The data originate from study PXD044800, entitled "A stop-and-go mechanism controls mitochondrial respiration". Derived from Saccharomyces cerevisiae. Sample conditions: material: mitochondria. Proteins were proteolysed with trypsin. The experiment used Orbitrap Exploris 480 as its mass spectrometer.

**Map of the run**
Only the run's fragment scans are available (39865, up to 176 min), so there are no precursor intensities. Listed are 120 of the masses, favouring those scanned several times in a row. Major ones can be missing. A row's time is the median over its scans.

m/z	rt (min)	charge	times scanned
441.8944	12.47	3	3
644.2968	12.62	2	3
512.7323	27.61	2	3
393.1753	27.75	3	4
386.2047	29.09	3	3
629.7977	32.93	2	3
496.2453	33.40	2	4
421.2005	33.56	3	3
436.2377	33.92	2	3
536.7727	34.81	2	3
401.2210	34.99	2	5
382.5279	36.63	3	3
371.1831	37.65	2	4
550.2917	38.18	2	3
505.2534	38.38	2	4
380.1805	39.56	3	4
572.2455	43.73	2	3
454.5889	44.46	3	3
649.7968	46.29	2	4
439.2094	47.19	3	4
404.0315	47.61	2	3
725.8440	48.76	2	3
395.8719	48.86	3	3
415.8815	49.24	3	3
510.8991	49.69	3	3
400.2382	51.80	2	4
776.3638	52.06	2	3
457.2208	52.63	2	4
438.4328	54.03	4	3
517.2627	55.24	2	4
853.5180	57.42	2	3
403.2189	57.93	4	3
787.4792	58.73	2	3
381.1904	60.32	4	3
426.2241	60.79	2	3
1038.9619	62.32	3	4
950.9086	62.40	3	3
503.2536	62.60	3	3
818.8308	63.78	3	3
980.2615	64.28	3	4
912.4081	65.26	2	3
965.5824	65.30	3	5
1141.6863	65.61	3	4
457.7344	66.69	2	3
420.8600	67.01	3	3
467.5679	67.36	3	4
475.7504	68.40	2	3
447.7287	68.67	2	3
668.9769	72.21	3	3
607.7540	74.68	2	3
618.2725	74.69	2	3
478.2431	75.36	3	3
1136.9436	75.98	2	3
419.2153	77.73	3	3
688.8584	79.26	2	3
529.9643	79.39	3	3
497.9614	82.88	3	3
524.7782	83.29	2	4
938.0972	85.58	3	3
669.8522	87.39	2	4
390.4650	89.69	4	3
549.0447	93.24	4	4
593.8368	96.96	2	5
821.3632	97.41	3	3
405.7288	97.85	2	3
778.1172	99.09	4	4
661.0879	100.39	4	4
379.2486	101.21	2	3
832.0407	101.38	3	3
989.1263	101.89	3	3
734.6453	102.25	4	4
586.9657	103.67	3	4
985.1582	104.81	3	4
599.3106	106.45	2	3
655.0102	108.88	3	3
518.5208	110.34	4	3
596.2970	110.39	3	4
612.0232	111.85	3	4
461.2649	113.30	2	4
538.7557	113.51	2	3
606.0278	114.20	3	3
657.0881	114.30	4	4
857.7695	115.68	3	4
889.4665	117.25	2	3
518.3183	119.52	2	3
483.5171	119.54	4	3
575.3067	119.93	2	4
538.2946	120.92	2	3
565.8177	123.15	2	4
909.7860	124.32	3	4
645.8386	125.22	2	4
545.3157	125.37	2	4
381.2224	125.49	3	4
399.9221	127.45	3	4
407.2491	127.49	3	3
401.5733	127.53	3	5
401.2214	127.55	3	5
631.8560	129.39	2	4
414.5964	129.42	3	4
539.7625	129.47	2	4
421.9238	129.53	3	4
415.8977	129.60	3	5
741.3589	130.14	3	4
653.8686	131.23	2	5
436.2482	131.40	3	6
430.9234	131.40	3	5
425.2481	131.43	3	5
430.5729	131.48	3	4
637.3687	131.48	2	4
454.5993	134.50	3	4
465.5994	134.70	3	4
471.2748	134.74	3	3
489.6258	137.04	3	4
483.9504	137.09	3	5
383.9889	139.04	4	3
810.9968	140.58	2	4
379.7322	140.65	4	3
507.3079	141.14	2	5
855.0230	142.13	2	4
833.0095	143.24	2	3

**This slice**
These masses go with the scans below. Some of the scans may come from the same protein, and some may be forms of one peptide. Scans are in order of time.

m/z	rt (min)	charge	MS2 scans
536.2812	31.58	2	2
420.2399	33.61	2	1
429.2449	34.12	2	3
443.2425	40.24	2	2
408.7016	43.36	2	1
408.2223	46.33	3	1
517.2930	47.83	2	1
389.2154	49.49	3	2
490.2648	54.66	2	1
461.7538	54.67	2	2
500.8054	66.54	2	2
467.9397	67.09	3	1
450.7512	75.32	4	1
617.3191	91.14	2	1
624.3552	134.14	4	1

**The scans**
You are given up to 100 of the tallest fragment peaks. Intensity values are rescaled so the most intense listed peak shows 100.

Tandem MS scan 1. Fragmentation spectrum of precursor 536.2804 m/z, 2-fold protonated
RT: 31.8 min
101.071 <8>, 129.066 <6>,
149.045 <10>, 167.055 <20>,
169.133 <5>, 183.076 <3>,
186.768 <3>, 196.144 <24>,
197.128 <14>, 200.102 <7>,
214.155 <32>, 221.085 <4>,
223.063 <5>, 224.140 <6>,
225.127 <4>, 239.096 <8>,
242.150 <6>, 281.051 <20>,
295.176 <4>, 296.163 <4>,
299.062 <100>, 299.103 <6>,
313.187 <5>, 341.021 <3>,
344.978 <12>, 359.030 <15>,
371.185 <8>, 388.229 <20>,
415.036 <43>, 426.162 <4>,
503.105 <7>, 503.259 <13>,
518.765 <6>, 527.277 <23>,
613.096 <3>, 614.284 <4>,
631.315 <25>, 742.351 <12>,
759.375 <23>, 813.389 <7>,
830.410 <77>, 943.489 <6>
Candidates:
1. QIAQQDAQR[Methyl] 0.75
2. QIAQQD[Methyl]AQR 0.10
3. none of these 0.15
From: Prohibitin-2 (PHB2, P50085)
Matched peaks, assuming the first: 388.229 = y(3) | 503.259 = y(4) | 631.315 = y(5) | 759.375 = y(6) | 830.410 = y(7) | 943.489 = y(8) | 242.150 = b(2) | 313.187 = b(3) | 614.284 = y(5)-NH3 | 742.351 = y(6)-NH3 | 371.185 = y(6)-H2O^2 | 813.389 = y(7)-NH3 | 224.140 = b(2)-H2O | 295.176 = b(3)-H2O | 296.163 = b(3)-NH3 | 101.071 = a(1) | 214.155 = a(2) | 527.277 = parent-H2O^2 | 200.102 = internal-AQ

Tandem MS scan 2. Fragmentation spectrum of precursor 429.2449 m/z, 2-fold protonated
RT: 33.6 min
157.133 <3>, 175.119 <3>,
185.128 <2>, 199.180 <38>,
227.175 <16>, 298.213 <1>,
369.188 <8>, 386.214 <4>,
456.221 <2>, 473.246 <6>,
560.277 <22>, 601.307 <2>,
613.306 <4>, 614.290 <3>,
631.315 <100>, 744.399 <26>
Candidates:
1. ILASSPNR 0.99
From: Prohibitin-2 (PHB2, P50085)
Matched peaks: 175.119 = y(1) | 386.214 = y(3) | 473.246 = y(4) | 560.277 = y(5) | 631.315 = y(6) | 744.399 = y(7) | 227.175 = b(2) | 298.213 = b(3) | 369.188 = y(3)-NH3 | 456.221 = y(4)-NH3 | 613.306 = y(6)-H2O | 614.290 = y(6)-NH3 | 199.180 = a(2) | 157.133 = internal-LA-CO | 185.128 = internal-LA

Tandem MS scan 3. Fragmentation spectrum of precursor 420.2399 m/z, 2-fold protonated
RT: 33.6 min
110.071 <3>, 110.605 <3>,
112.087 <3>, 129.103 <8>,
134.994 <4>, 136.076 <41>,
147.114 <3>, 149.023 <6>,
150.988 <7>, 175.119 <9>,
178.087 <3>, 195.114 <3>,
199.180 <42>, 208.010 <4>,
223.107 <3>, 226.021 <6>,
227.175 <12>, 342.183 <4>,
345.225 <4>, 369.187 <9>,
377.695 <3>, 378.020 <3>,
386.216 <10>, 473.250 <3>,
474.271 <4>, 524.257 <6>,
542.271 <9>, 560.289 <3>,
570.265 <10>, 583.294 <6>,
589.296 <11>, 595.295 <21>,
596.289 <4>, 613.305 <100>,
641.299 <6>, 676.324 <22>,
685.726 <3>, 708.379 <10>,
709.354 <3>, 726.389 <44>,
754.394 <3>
Against scan 2, the neutral mass is about 18.01 Da lighter. The peaks in common include that scan's b(2), y(1), y(3) and y(4). Moved by the same mass: that scan's y(5) to 542.271, y(6) to 613.305, y(7) to 726.389.
Candidates:
1. ILAS[Dehydrated]SPNR 0.85
2. ILASS[Dehydrated]PNR 0.05
From: Prohibitin-2 (PHB2, P50085)
Matched peaks, assuming the first: 175.119 = y(1) | 386.216 = y(3) | 473.250 = y(4) | 542.271 = y(5) | 613.305 = y(6) | 726.389 = y(7) | 227.175 = b(2) | 369.187 = y(3)-NH3 | 524.257 = y(5)-H2O | 595.295 = y(6)-H2O | 596.289 = y(6)-NH3 | 708.379 = y(7)-H2O | 709.354 = y(7)-NH3 | 199.180 = a(2) | 112.087 = immonium R-NH3

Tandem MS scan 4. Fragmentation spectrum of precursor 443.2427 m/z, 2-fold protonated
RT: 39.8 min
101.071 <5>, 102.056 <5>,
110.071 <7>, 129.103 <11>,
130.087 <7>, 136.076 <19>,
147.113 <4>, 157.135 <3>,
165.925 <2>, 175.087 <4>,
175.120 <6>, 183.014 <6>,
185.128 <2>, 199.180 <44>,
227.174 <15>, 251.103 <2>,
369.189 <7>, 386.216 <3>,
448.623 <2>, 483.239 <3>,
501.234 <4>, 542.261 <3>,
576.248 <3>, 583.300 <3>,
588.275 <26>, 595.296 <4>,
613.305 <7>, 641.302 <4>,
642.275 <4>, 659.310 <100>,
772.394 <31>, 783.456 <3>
Compared with scan 2, this peptide measures about 28.00 Da heavier. Shared peaks include that scan's b(2), y(1) and y(3). Shifted by that mass: scan 2's y(4) to 501.234, y(5) to 588.275, y(6) to 659.310, y(7) to 772.394.
Candidates:
1. ILASS[Formyl]PNR 0.80
2. ILAS[Formyl]SPNR 0.05
From: Prohibitin-2 (PHB2, P50085)
Matched peaks, assuming the first: 175.120 = y(1) | 386.216 = y(3) | 501.234 = y(4) | 588.275 = y(5) | 659.310 = y(6) | 772.394 = y(7) | 227.174 = b(2) | 369.189 = y(3)-NH3 | 483.239 = y(4)-H2O | 641.302 = y(6)-H2O | 642.275 = y(6)-NH3 | 199.180 = a(2) | 157.135 = internal-LA-CO | 185.128 = internal-LA

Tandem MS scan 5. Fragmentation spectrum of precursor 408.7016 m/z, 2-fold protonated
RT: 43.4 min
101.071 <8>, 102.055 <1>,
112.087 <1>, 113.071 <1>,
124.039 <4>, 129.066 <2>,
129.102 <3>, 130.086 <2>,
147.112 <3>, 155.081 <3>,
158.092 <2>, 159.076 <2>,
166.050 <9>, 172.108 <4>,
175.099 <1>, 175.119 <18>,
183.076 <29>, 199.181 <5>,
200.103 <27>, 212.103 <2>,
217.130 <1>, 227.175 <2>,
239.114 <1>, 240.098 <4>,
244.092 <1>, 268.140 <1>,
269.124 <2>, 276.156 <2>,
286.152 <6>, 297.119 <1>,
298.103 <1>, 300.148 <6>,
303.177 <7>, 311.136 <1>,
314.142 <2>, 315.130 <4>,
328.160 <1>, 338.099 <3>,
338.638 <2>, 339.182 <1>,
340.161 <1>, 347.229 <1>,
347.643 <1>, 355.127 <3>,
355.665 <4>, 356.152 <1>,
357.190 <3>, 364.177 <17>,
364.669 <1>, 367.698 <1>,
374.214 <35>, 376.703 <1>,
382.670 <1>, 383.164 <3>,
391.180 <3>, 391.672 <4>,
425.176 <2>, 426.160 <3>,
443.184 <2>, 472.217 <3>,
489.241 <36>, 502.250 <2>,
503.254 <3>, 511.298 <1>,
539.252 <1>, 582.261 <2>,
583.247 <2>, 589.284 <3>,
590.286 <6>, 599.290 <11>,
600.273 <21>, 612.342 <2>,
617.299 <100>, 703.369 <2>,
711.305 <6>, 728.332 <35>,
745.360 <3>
Candidates:
1. AQQDAQR 0.99
From: Prohibitin-2 (PHB2, P50085)
Matched peaks: 175.119 = y(1) | 303.177 = y(2) | 374.214 = y(3) | 489.241 = y(4) | 617.299 = y(5) | 745.360 = y(6) | 200.103 = b(2) | 328.160 = b(3) | 443.184 = b(4) | 158.092 = y(1)-NH3 | 286.152 = y(2)-NH3 | 357.190 = y(3)-NH3 | 472.217 = y(4)-NH3 | 599.290 = y(5)-H2O | 600.273 = y(5)-NH3 | 300.148 = y(5)-H2O^2 | 728.332 = y(6)-NH3 | 364.177 = y(6)-H2O^2 | 364.669 = y(6)-NH3^2 | 183.076 = b(2)-NH3 | 311.136 = b(3)-NH3 | 425.176 = b(4)-H2O | 426.160 = b(4)-NH3 | 172.108 = a(2) | 244.092 = internal-QD | 315.130 = internal-QDA | 101.071 = immonium Q | 112.087 = immonium R-NH3

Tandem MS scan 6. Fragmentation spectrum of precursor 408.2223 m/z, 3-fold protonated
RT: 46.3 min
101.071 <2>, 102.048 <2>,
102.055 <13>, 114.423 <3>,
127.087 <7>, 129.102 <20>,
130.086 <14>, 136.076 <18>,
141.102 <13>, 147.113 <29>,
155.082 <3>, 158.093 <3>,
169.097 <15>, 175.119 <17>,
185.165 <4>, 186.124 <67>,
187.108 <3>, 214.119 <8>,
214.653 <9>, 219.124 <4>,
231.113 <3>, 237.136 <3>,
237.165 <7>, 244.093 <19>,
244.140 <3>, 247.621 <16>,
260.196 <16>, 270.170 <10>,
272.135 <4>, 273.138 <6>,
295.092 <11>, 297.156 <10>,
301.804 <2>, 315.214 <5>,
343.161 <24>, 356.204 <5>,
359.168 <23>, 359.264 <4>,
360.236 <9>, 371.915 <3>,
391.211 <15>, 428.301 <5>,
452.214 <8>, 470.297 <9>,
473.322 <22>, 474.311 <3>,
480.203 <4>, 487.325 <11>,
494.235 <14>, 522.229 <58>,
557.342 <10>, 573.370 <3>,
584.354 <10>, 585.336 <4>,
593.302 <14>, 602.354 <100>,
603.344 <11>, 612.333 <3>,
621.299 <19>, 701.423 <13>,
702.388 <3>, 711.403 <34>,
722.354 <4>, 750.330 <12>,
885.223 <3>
Candidates:
1. SRDYVELK[Carbamidomethyl]R 0.90
From: Prohibitin-2 (PHB2, P50085)
Matched peaks: 175.119 = y(1) | 360.236 = y(2) | 473.322 = y(3) | 237.165 = y(3)^2 | 602.354 = y(4) | 701.423 = y(5) | 244.140 = b(2) | 359.168 = b(3) | 522.229 = b(4) | 621.299 = b(5) | 750.330 = b(6) | 158.093 = y(1)-NH3 | 584.354 = y(4)-H2O | 585.336 = y(4)-NH3 | 494.235 = a(4) | 593.302 = a(5) | 102.055 = immonium E | 136.076 = immonium Y

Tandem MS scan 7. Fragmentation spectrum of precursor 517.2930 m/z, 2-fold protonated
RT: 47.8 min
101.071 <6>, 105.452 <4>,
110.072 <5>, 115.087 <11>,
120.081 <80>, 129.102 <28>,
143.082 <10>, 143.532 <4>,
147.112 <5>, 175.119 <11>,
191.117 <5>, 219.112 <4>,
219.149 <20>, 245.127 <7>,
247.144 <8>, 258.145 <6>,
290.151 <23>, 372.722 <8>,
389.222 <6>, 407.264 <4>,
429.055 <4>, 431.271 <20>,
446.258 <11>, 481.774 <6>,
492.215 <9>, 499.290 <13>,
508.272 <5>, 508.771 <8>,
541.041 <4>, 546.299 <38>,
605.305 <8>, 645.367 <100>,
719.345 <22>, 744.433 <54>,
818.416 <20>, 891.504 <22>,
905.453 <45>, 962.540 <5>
Candidates:
1. AAFVVDK[Carbamidomethyl]AR 0.75
2. none of these 0.25
From: Prohibitin-2 (PHB2, P50085), if the peptide is right
Matched peaks: 175.119 = y(1) | 431.271 = y(3) | 546.299 = y(4) | 645.367 = y(5) | 744.433 = y(6) | 372.722 = y(6)^2 | 891.504 = y(7) | 446.258 = y(7)^2 | 962.540 = y(8) | 481.774 = y(8)^2 | 143.082 = b(2) | 290.151 = b(3) | 389.222 = b(4) | 115.087 = a(2) | 191.117 = internal-AF-CO | 219.112 = internal-AF | 219.149 = internal-FV-CO | 247.144 = internal-FV | 499.290 = internal-VVDK[Carbamidomethyl] | 120.081 = immonium F

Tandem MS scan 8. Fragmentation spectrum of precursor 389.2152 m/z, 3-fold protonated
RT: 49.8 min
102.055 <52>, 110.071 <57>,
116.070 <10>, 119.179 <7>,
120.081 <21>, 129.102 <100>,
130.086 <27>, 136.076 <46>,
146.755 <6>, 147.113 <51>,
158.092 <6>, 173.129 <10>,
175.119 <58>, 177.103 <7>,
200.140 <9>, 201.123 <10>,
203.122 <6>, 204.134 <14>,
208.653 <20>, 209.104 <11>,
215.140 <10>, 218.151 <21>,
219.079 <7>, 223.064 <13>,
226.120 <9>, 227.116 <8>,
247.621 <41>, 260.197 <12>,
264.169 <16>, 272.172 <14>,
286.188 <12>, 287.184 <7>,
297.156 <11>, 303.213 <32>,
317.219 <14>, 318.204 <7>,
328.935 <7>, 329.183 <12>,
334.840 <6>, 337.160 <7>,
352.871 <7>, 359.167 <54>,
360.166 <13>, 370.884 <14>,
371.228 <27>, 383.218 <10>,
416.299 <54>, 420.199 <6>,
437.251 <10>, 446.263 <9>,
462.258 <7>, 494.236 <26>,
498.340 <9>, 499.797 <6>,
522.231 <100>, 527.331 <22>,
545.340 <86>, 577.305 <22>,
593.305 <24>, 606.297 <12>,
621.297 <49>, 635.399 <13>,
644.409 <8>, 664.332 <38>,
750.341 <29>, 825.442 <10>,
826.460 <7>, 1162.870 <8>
Against scan 6, the neutral mass is about 57.02 Da lighter. Shared peaks include scan 6's b(3), b(4), b(5), b(6) and y(1). Moved by the same mass, divided by the ion's charge: scan 6's y(2) to 303.213, y(3) to 416.299, y(3)^2 to 208.653, y(4) to 545.340, y(5) to 644.409.
Candidates:
1. SRDYVELKR 0.99
From: Prohibitin-2 (PHB2, P50085)
Matched peaks: 175.119 = y(1) | 303.213 = y(2) | 416.299 = y(3) | 208.653 = y(3)^2 | 545.340 = y(4) | 644.409 = y(5) | 359.167 = b(3) | 522.231 = b(4) | 621.297 = b(5) | 750.341 = b(6) | 158.092 = y(1)-NH3 | 286.188 = y(2)-NH3 | 200.140 = y(3)-NH3^2 | 527.331 = y(4)-H2O | 264.169 = y(4)-H2O^2 | 227.116 = b(2)-NH3 | 494.236 = a(4) | 593.305 = a(5) | 371.228 = internal-ELK | 102.055 = immonium E | 136.076 = immonium Y

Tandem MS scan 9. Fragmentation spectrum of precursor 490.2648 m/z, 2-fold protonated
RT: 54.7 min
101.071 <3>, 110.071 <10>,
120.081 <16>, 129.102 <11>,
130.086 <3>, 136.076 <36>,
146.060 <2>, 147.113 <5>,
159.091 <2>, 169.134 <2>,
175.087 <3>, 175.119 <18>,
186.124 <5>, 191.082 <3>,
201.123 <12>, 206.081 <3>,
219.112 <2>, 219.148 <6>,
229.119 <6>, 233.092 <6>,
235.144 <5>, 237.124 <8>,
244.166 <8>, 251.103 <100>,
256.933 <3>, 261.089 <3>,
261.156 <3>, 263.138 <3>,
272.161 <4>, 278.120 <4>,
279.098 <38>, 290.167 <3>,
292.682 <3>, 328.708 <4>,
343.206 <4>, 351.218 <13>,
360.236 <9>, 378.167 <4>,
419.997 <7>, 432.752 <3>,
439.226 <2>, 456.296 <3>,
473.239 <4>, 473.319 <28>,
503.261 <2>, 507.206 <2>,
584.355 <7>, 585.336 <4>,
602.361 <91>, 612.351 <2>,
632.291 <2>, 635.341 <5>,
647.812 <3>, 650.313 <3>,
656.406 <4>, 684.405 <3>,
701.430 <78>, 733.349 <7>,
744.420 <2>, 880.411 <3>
Compared with scan 6, the neutral mass is about 243.13 Da lighter. Shared peaks include scan 6's y(1), y(2), y(3), y(4) and y(5). Shifted by that mass: scan 6's b(4) to 279.098 (b(2) here), b(5) to 378.167 (b(3) here), b(6) to 507.206 (b(4) here).
Candidates:
1. DYVELK[Carbamidomethyl]R 0.90
From: Prohibitin-2 (PHB2, P50085)
Matched peaks: 175.119 = y(1) | 360.236 = y(2) | 473.319 = y(3) | 602.361 = y(4) | 701.430 = y(5) | 351.218 = y(5)^2 | 432.752 = y(6)^2 | 279.098 = b(2) | 378.167 = b(3) | 507.206 = b(4) | 343.206 = y(2)-NH3 | 456.296 = y(3)-NH3 | 584.355 = y(4)-H2O | 585.336 = y(4)-NH3 | 292.682 = y(4)-H2O^2 | 684.405 = y(5)-NH3 | 261.089 = b(2)-H2O | 251.103 = a(2) | 201.123 = internal-VE-CO | 229.119 = internal-VE | 235.144 = internal-YV-CO | 263.138 = internal-YV | 136.076 = immonium Y

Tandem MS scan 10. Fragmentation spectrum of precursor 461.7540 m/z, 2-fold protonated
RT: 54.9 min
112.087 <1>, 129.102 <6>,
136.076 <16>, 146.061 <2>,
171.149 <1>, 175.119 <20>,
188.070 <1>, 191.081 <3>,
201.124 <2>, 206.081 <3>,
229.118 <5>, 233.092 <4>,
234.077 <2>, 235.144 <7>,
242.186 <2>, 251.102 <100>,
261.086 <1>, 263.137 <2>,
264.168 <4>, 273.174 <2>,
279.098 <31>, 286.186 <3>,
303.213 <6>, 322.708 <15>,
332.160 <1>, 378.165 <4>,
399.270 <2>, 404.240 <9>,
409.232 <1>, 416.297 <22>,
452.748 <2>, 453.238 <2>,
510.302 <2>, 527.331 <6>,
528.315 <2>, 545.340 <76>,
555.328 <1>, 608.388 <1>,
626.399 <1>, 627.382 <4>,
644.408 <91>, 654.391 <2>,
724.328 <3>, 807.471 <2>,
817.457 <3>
Relative to scan 9, the neutral mass is about 57.02 Da lighter. The peaks in common include scan 9's b(2), b(3) and y(1). Shifted by that mass, divided by the ion's charge: that scan's y(2) to 303.213, y(3) to 416.297, y(4) to 545.340, y(5) to 644.408, y(5)^2 to 322.708.
Candidates:
1. DYVELKR 0.99
From: Prohibitin-2 (PHB2, P50085)
Matched peaks: 175.119 = y(1) | 303.213 = y(2) | 416.297 = y(3) | 545.340 = y(4) | 273.174 = y(4)^2 | 644.408 = y(5) | 322.708 = y(5)^2 | 807.471 = y(6) | 404.240 = y(6)^2 | 279.098 = b(2) | 378.165 = b(3) | 286.186 = y(2)-NH3 | 399.270 = y(3)-NH3 | 527.331 = y(4)-H2O | 528.315 = y(4)-NH3 | 264.168 = y(4)-H2O^2 | 626.399 = y(5)-H2O | 627.382 = y(5)-NH3 | 261.086 = b(2)-H2O | 251.102 = a(2) | 452.748 = parent-H2O^2 | 453.238 = parent-NH3^2 | 201.124 = internal-VE-CO | 229.118 = internal-VE | 235.144 = internal-YV-CO | 242.186 = internal-LK | 263.137 = internal-YV | 112.087 = immonium R-NH3 | 136.076 = immonium Y

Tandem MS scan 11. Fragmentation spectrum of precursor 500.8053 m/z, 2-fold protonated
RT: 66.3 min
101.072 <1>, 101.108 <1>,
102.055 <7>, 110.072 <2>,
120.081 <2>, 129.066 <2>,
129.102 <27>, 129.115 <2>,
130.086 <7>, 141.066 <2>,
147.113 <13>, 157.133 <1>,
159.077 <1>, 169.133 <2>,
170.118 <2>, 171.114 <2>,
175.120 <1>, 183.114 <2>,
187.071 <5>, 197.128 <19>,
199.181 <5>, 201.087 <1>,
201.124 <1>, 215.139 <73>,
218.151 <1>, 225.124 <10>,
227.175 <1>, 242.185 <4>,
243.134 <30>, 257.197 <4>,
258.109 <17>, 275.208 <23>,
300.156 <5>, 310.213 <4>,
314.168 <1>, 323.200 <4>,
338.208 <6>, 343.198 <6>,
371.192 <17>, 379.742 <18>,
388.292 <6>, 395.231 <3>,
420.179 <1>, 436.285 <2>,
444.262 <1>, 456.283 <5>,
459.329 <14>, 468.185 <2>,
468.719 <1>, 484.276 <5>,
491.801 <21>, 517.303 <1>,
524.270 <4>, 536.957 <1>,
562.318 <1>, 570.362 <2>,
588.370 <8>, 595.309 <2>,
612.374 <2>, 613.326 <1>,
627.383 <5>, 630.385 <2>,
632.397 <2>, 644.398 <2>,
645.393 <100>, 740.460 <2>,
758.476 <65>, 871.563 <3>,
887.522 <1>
Candidates:
1. ELIGEAIKK 0.99
From: Prohibitin-2 (PHB2, P50085)
Matched peaks: 147.113 = y(1) | 275.208 = y(2) | 388.292 = y(3) | 459.329 = y(4) | 588.370 = y(5) | 645.393 = y(6) | 323.200 = y(6)^2 | 758.476 = y(7) | 379.742 = y(7)^2 | 871.563 = y(8) | 436.285 = y(8)^2 | 243.134 = b(2) | 129.102 = y(1)-H2O | 130.086 = y(1)-NH3 | 257.197 = y(2)-H2O | 570.362 = y(5)-H2O | 627.383 = y(6)-H2O | 740.460 = y(7)-H2O | 225.124 = b(2)-H2O | 338.208 = b(3)-H2O | 395.231 = b(4)-H2O | 524.270 = b(5)-H2O | 595.309 = b(6)-H2O | 102.055 = a(1) | 215.139 = a(2) | 491.801 = parent-H2O^2 | 159.077 = internal-GE-CO | 171.114 = internal-IG | 187.071 = internal-GE | 199.181 = internal-LI-CO | 201.087 = internal-EA | 227.175 = internal-LI | 242.185 = internal-IK | 258.109 = internal-GEA | 300.156 = internal-IGE | 314.168 = internal-EAI | 371.192 = internal-IGEA | 101.108 = immonium K

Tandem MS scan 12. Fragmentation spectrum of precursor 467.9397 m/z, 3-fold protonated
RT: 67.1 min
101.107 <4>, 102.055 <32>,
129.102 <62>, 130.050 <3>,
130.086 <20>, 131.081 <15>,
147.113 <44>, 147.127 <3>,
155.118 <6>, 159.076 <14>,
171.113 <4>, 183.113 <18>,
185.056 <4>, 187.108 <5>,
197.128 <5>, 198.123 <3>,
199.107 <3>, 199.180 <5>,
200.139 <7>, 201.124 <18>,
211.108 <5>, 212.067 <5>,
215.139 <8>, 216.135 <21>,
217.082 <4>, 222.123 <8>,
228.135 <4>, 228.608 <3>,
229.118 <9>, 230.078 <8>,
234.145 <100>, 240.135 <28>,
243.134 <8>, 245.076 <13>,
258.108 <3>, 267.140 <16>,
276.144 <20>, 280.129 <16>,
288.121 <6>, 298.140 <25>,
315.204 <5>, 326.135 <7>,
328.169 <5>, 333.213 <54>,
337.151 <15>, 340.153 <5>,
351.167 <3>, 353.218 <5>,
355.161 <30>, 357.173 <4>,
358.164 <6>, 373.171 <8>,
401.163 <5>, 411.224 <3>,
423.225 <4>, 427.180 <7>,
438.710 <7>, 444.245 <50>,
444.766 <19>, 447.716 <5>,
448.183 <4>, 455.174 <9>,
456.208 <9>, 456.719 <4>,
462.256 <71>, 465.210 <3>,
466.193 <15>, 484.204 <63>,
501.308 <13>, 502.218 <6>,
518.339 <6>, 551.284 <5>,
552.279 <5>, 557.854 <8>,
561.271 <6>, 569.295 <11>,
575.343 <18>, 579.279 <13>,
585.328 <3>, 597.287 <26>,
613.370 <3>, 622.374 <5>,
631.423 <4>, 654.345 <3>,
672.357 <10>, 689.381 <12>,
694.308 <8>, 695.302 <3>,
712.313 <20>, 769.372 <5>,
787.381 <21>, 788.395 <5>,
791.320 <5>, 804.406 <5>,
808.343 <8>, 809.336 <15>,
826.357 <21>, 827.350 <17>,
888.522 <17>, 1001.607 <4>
Candidates:
1. SAELIGEAIKKSR 0.90
From: Prohibitin-2 (PHB2, P50085)
Matched peaks: 518.339 = y(4) | 631.423 = y(5) | 888.522 = y(8) | 444.766 = y(8)^2 | 1001.607 = y(9) | 501.308 = y(9)^2 | 557.854 = y(10)^2 | 622.374 = y(11)^2 | 159.076 = b(2) | 288.121 = b(3) | 613.370 = y(11)-H2O^2 | 131.081 = a(2) | 101.107 = immonium K | 102.055 = immonium E

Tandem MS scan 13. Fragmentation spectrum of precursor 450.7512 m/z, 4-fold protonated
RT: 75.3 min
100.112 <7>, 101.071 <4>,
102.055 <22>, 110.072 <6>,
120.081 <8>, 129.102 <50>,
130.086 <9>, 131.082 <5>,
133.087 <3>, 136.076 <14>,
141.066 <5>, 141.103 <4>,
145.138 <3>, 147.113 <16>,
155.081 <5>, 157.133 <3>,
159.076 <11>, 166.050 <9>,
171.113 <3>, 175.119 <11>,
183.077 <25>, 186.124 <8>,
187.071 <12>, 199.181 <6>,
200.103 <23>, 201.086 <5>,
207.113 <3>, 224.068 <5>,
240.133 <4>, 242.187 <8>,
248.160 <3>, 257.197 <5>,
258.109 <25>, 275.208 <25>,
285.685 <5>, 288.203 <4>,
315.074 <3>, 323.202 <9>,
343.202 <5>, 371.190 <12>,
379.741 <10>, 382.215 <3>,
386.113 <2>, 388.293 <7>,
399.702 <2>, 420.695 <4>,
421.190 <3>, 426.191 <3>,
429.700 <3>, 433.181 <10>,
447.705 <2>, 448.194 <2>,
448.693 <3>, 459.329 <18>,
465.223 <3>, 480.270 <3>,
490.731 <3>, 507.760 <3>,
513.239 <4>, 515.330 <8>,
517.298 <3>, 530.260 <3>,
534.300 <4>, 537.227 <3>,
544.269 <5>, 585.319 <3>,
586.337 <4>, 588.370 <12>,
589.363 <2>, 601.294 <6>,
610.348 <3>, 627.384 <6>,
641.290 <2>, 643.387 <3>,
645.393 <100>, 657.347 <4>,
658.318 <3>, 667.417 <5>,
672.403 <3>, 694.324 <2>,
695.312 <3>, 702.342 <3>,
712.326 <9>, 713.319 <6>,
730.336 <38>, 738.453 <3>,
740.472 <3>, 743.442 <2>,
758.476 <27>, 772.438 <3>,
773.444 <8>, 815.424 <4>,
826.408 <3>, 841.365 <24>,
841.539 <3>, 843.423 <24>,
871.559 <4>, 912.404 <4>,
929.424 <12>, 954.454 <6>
Against scan 11, this peptide measures about 799.38 Da heavier. Shared peaks include scan 11's y(3), y(4), y(5), y(6), y(6)^2, y(7), y(7)^2 and y(8).
Candidates:
1. AQGEAK[Carbamidomethyl]SAELIGEAIKK 0.60
2. AQGEAKSAE[Carbamidomethyl]LIGEAIKK 0.05
3. none of these 0.35
From: Prohibitin-2 (PHB2, P50085), if the peptide is right
Matched peaks, assuming the first: 147.113 = y(1) | 275.208 = y(2) | 388.293 = y(3) | 459.329 = y(4) | 588.370 = y(5) | 645.393 = y(6) | 323.202 = y(6)^2 | 758.476 = y(7) | 379.741 = y(7)^2 | 871.559 = y(8) | 672.403 = y(12)^2 | 772.438 = y(14)^2 | 534.300 = y(15)^3 | 200.103 = b(2) | 929.424 = b(9) | 465.223 = b(9)^2 | 129.102 = y(1)-H2O | 130.086 = y(1)-NH3 | 257.197 = y(2)-H2O | 285.685 = y(5)-H2O^2 | 627.384 = y(6)-H2O | 740.472 = y(7)-H2O | 183.077 = b(2)-NH3 | 712.326 = b(7)-NH3 | 912.404 = b(9)-NH3 | 131.082 = internal-SA-CO | 141.066 = internal-SA-H2O | 159.076 = internal-SA | 171.113 = internal-IG | 187.071 = internal-GE | 201.086 = internal-EA | 242.187 = internal-IK | 258.109 = internal-GEA | 371.190 = internal-IGEA | 101.071 = immonium Q | 102.055 = immonium E

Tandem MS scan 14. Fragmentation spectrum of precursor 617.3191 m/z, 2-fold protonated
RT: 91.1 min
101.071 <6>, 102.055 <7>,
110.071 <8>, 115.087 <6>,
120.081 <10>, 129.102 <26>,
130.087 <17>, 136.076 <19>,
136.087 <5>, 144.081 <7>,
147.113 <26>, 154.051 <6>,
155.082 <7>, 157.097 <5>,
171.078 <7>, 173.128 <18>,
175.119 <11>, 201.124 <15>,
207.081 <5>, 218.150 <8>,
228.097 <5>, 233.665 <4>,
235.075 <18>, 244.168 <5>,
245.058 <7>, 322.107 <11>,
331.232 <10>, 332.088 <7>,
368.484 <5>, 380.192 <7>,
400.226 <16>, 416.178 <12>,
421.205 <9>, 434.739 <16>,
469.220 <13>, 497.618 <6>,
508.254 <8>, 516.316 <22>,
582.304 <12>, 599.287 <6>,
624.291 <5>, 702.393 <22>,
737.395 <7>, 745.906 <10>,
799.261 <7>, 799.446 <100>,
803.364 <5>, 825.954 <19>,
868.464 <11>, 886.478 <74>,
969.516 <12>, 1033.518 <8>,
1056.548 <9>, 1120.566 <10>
Candidates:
1. LSM[Oxidation]SPWGQLAK 0.99
From: Large ribosomal subunit protein uL2m (RML2, P32611)
Matched peaks: 147.113 = y(1) | 218.150 = y(2) | 331.232 = y(3) | 516.316 = y(5) | 702.393 = y(6) | 799.446 = y(7) | 400.226 = y(7)^2 | 886.478 = y(8) | 1033.518 = y(9) | 201.124 = b(2) | 129.102 = y(1)-H2O | 130.087 = y(1)-NH3 | 868.464 = y(8)-H2O | 434.739 = y(8)-H2O^2 | 969.516 = y(9)-CH4SO | 508.254 = y(9)-H2O^2 | 1056.548 = y(10)-CH4SO | 173.128 = a(2) | 207.081 = internal-SM[Oxidation]-CO | 235.075 = internal-SM[Oxidation] | 322.107 = internal-SM[Oxidation]S | 469.220 = internal-PWGQ | 582.304 = internal-PWGQL | 101.071 = immonium Q

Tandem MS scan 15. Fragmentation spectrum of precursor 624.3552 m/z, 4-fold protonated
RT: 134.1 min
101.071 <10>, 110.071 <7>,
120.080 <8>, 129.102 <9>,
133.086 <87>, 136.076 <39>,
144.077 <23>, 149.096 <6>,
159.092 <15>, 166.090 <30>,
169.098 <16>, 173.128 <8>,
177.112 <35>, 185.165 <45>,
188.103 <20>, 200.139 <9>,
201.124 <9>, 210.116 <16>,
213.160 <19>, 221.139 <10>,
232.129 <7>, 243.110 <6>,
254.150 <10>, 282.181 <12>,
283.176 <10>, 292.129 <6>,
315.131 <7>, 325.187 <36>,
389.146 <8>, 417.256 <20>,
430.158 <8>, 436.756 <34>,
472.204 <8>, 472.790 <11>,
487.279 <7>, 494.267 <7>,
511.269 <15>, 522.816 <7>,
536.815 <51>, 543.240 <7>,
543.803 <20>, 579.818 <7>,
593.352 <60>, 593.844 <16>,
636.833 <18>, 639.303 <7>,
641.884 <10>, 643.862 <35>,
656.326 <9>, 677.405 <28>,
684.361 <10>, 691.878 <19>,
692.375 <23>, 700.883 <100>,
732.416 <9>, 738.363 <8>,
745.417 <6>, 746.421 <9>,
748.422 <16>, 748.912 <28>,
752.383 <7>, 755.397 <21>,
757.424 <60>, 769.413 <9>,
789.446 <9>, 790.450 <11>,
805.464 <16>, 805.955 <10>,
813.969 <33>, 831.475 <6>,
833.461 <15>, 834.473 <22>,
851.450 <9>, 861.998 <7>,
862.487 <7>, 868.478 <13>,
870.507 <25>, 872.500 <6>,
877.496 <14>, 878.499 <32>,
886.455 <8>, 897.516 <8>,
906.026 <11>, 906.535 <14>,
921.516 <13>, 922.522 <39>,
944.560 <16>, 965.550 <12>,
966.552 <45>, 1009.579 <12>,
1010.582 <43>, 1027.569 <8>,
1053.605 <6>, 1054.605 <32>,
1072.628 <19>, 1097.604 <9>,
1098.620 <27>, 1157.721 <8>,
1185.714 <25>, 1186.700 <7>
Candidates:
1. VILDNEALLLNTVVDARIDGRGK 0.99
From: Prohibitin-2 (PHB2, P50085)
Matched peaks: 417.256 = y(4) | 872.500 = y(8) | 436.756 = y(8)^2 | 494.267 = y(9)^2 | 543.803 = y(10)^2 | 643.862 = y(12)^2 | 700.883 = y(13)^2 | 757.424 = y(14)^2 | 813.969 = y(15)^2 | 870.507 = y(16)^2 | 906.026 = y(17)^2 | 1027.569 = y(19)^2 | 213.160 = b(2) | 684.361 = b(6) | 755.397 = b(7) | 868.478 = b(8) | 129.102 = y(1)-H2O | 691.878 = y(13)-H2O^2 | 692.375 = y(13)-NH3^2 | 748.422 = y(14)-H2O^2 | 748.912 = y(14)-NH3^2 | 861.998 = y(16)-NH3^2 | 897.516 = y(17)-NH3^2 | 738.363 = b(7)-NH3 | 851.450 = b(8)-NH3 | 185.165 = a(2) | 315.131 = internal-NEA | 430.158 = internal-DNEA | 472.204 = internal-LDNE | 906.535 = y(17)^2 isotope

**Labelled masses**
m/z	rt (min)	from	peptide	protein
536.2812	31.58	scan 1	QIAQQDAQR[Methyl] (site uncertain)	PHB2
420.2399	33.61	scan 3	ILAS[Dehydrated]SPNR (site uncertain)	PHB2
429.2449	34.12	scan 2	ILASSPNR	PHB2
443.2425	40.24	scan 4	ILASS[Formyl]PNR (site uncertain)	PHB2
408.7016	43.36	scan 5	AQQDAQR	PHB2
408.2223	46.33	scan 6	SRDYVELK[Carbamidomethyl]R	PHB2
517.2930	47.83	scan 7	AAFVVDK[Carbamidomethyl]AR (uncertain)	PHB2, if the peptide is right
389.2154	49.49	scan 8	SRDYVELKR	PHB2
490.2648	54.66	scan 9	DYVELK[Carbamidomethyl]R	PHB2
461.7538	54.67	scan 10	DYVELKR	PHB2
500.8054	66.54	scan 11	ELIGEAIKK	PHB2
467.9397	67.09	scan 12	SAELIGEAIKKSR	PHB2
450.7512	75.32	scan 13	AQGEAK[Carbamidomethyl]SAELIGEAIKK (uncertain)	PHB2, if the peptide is right
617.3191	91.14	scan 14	LSM[Oxidation]SPWGQLAK	RML2
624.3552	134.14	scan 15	VILDNEALLLNTVVDARIDGRGK	PHB2

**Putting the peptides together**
- Scans 1, 2, 3, 4, 5, 6, 8, 9, 10, 11, 12 and 15: 8 peptides of Prohibitin-2 (PHB2, P50085). These scans cover residues 218-226, 251-270 and 280-310 of its 310 residues. Scans 7 and 13 may belong here too.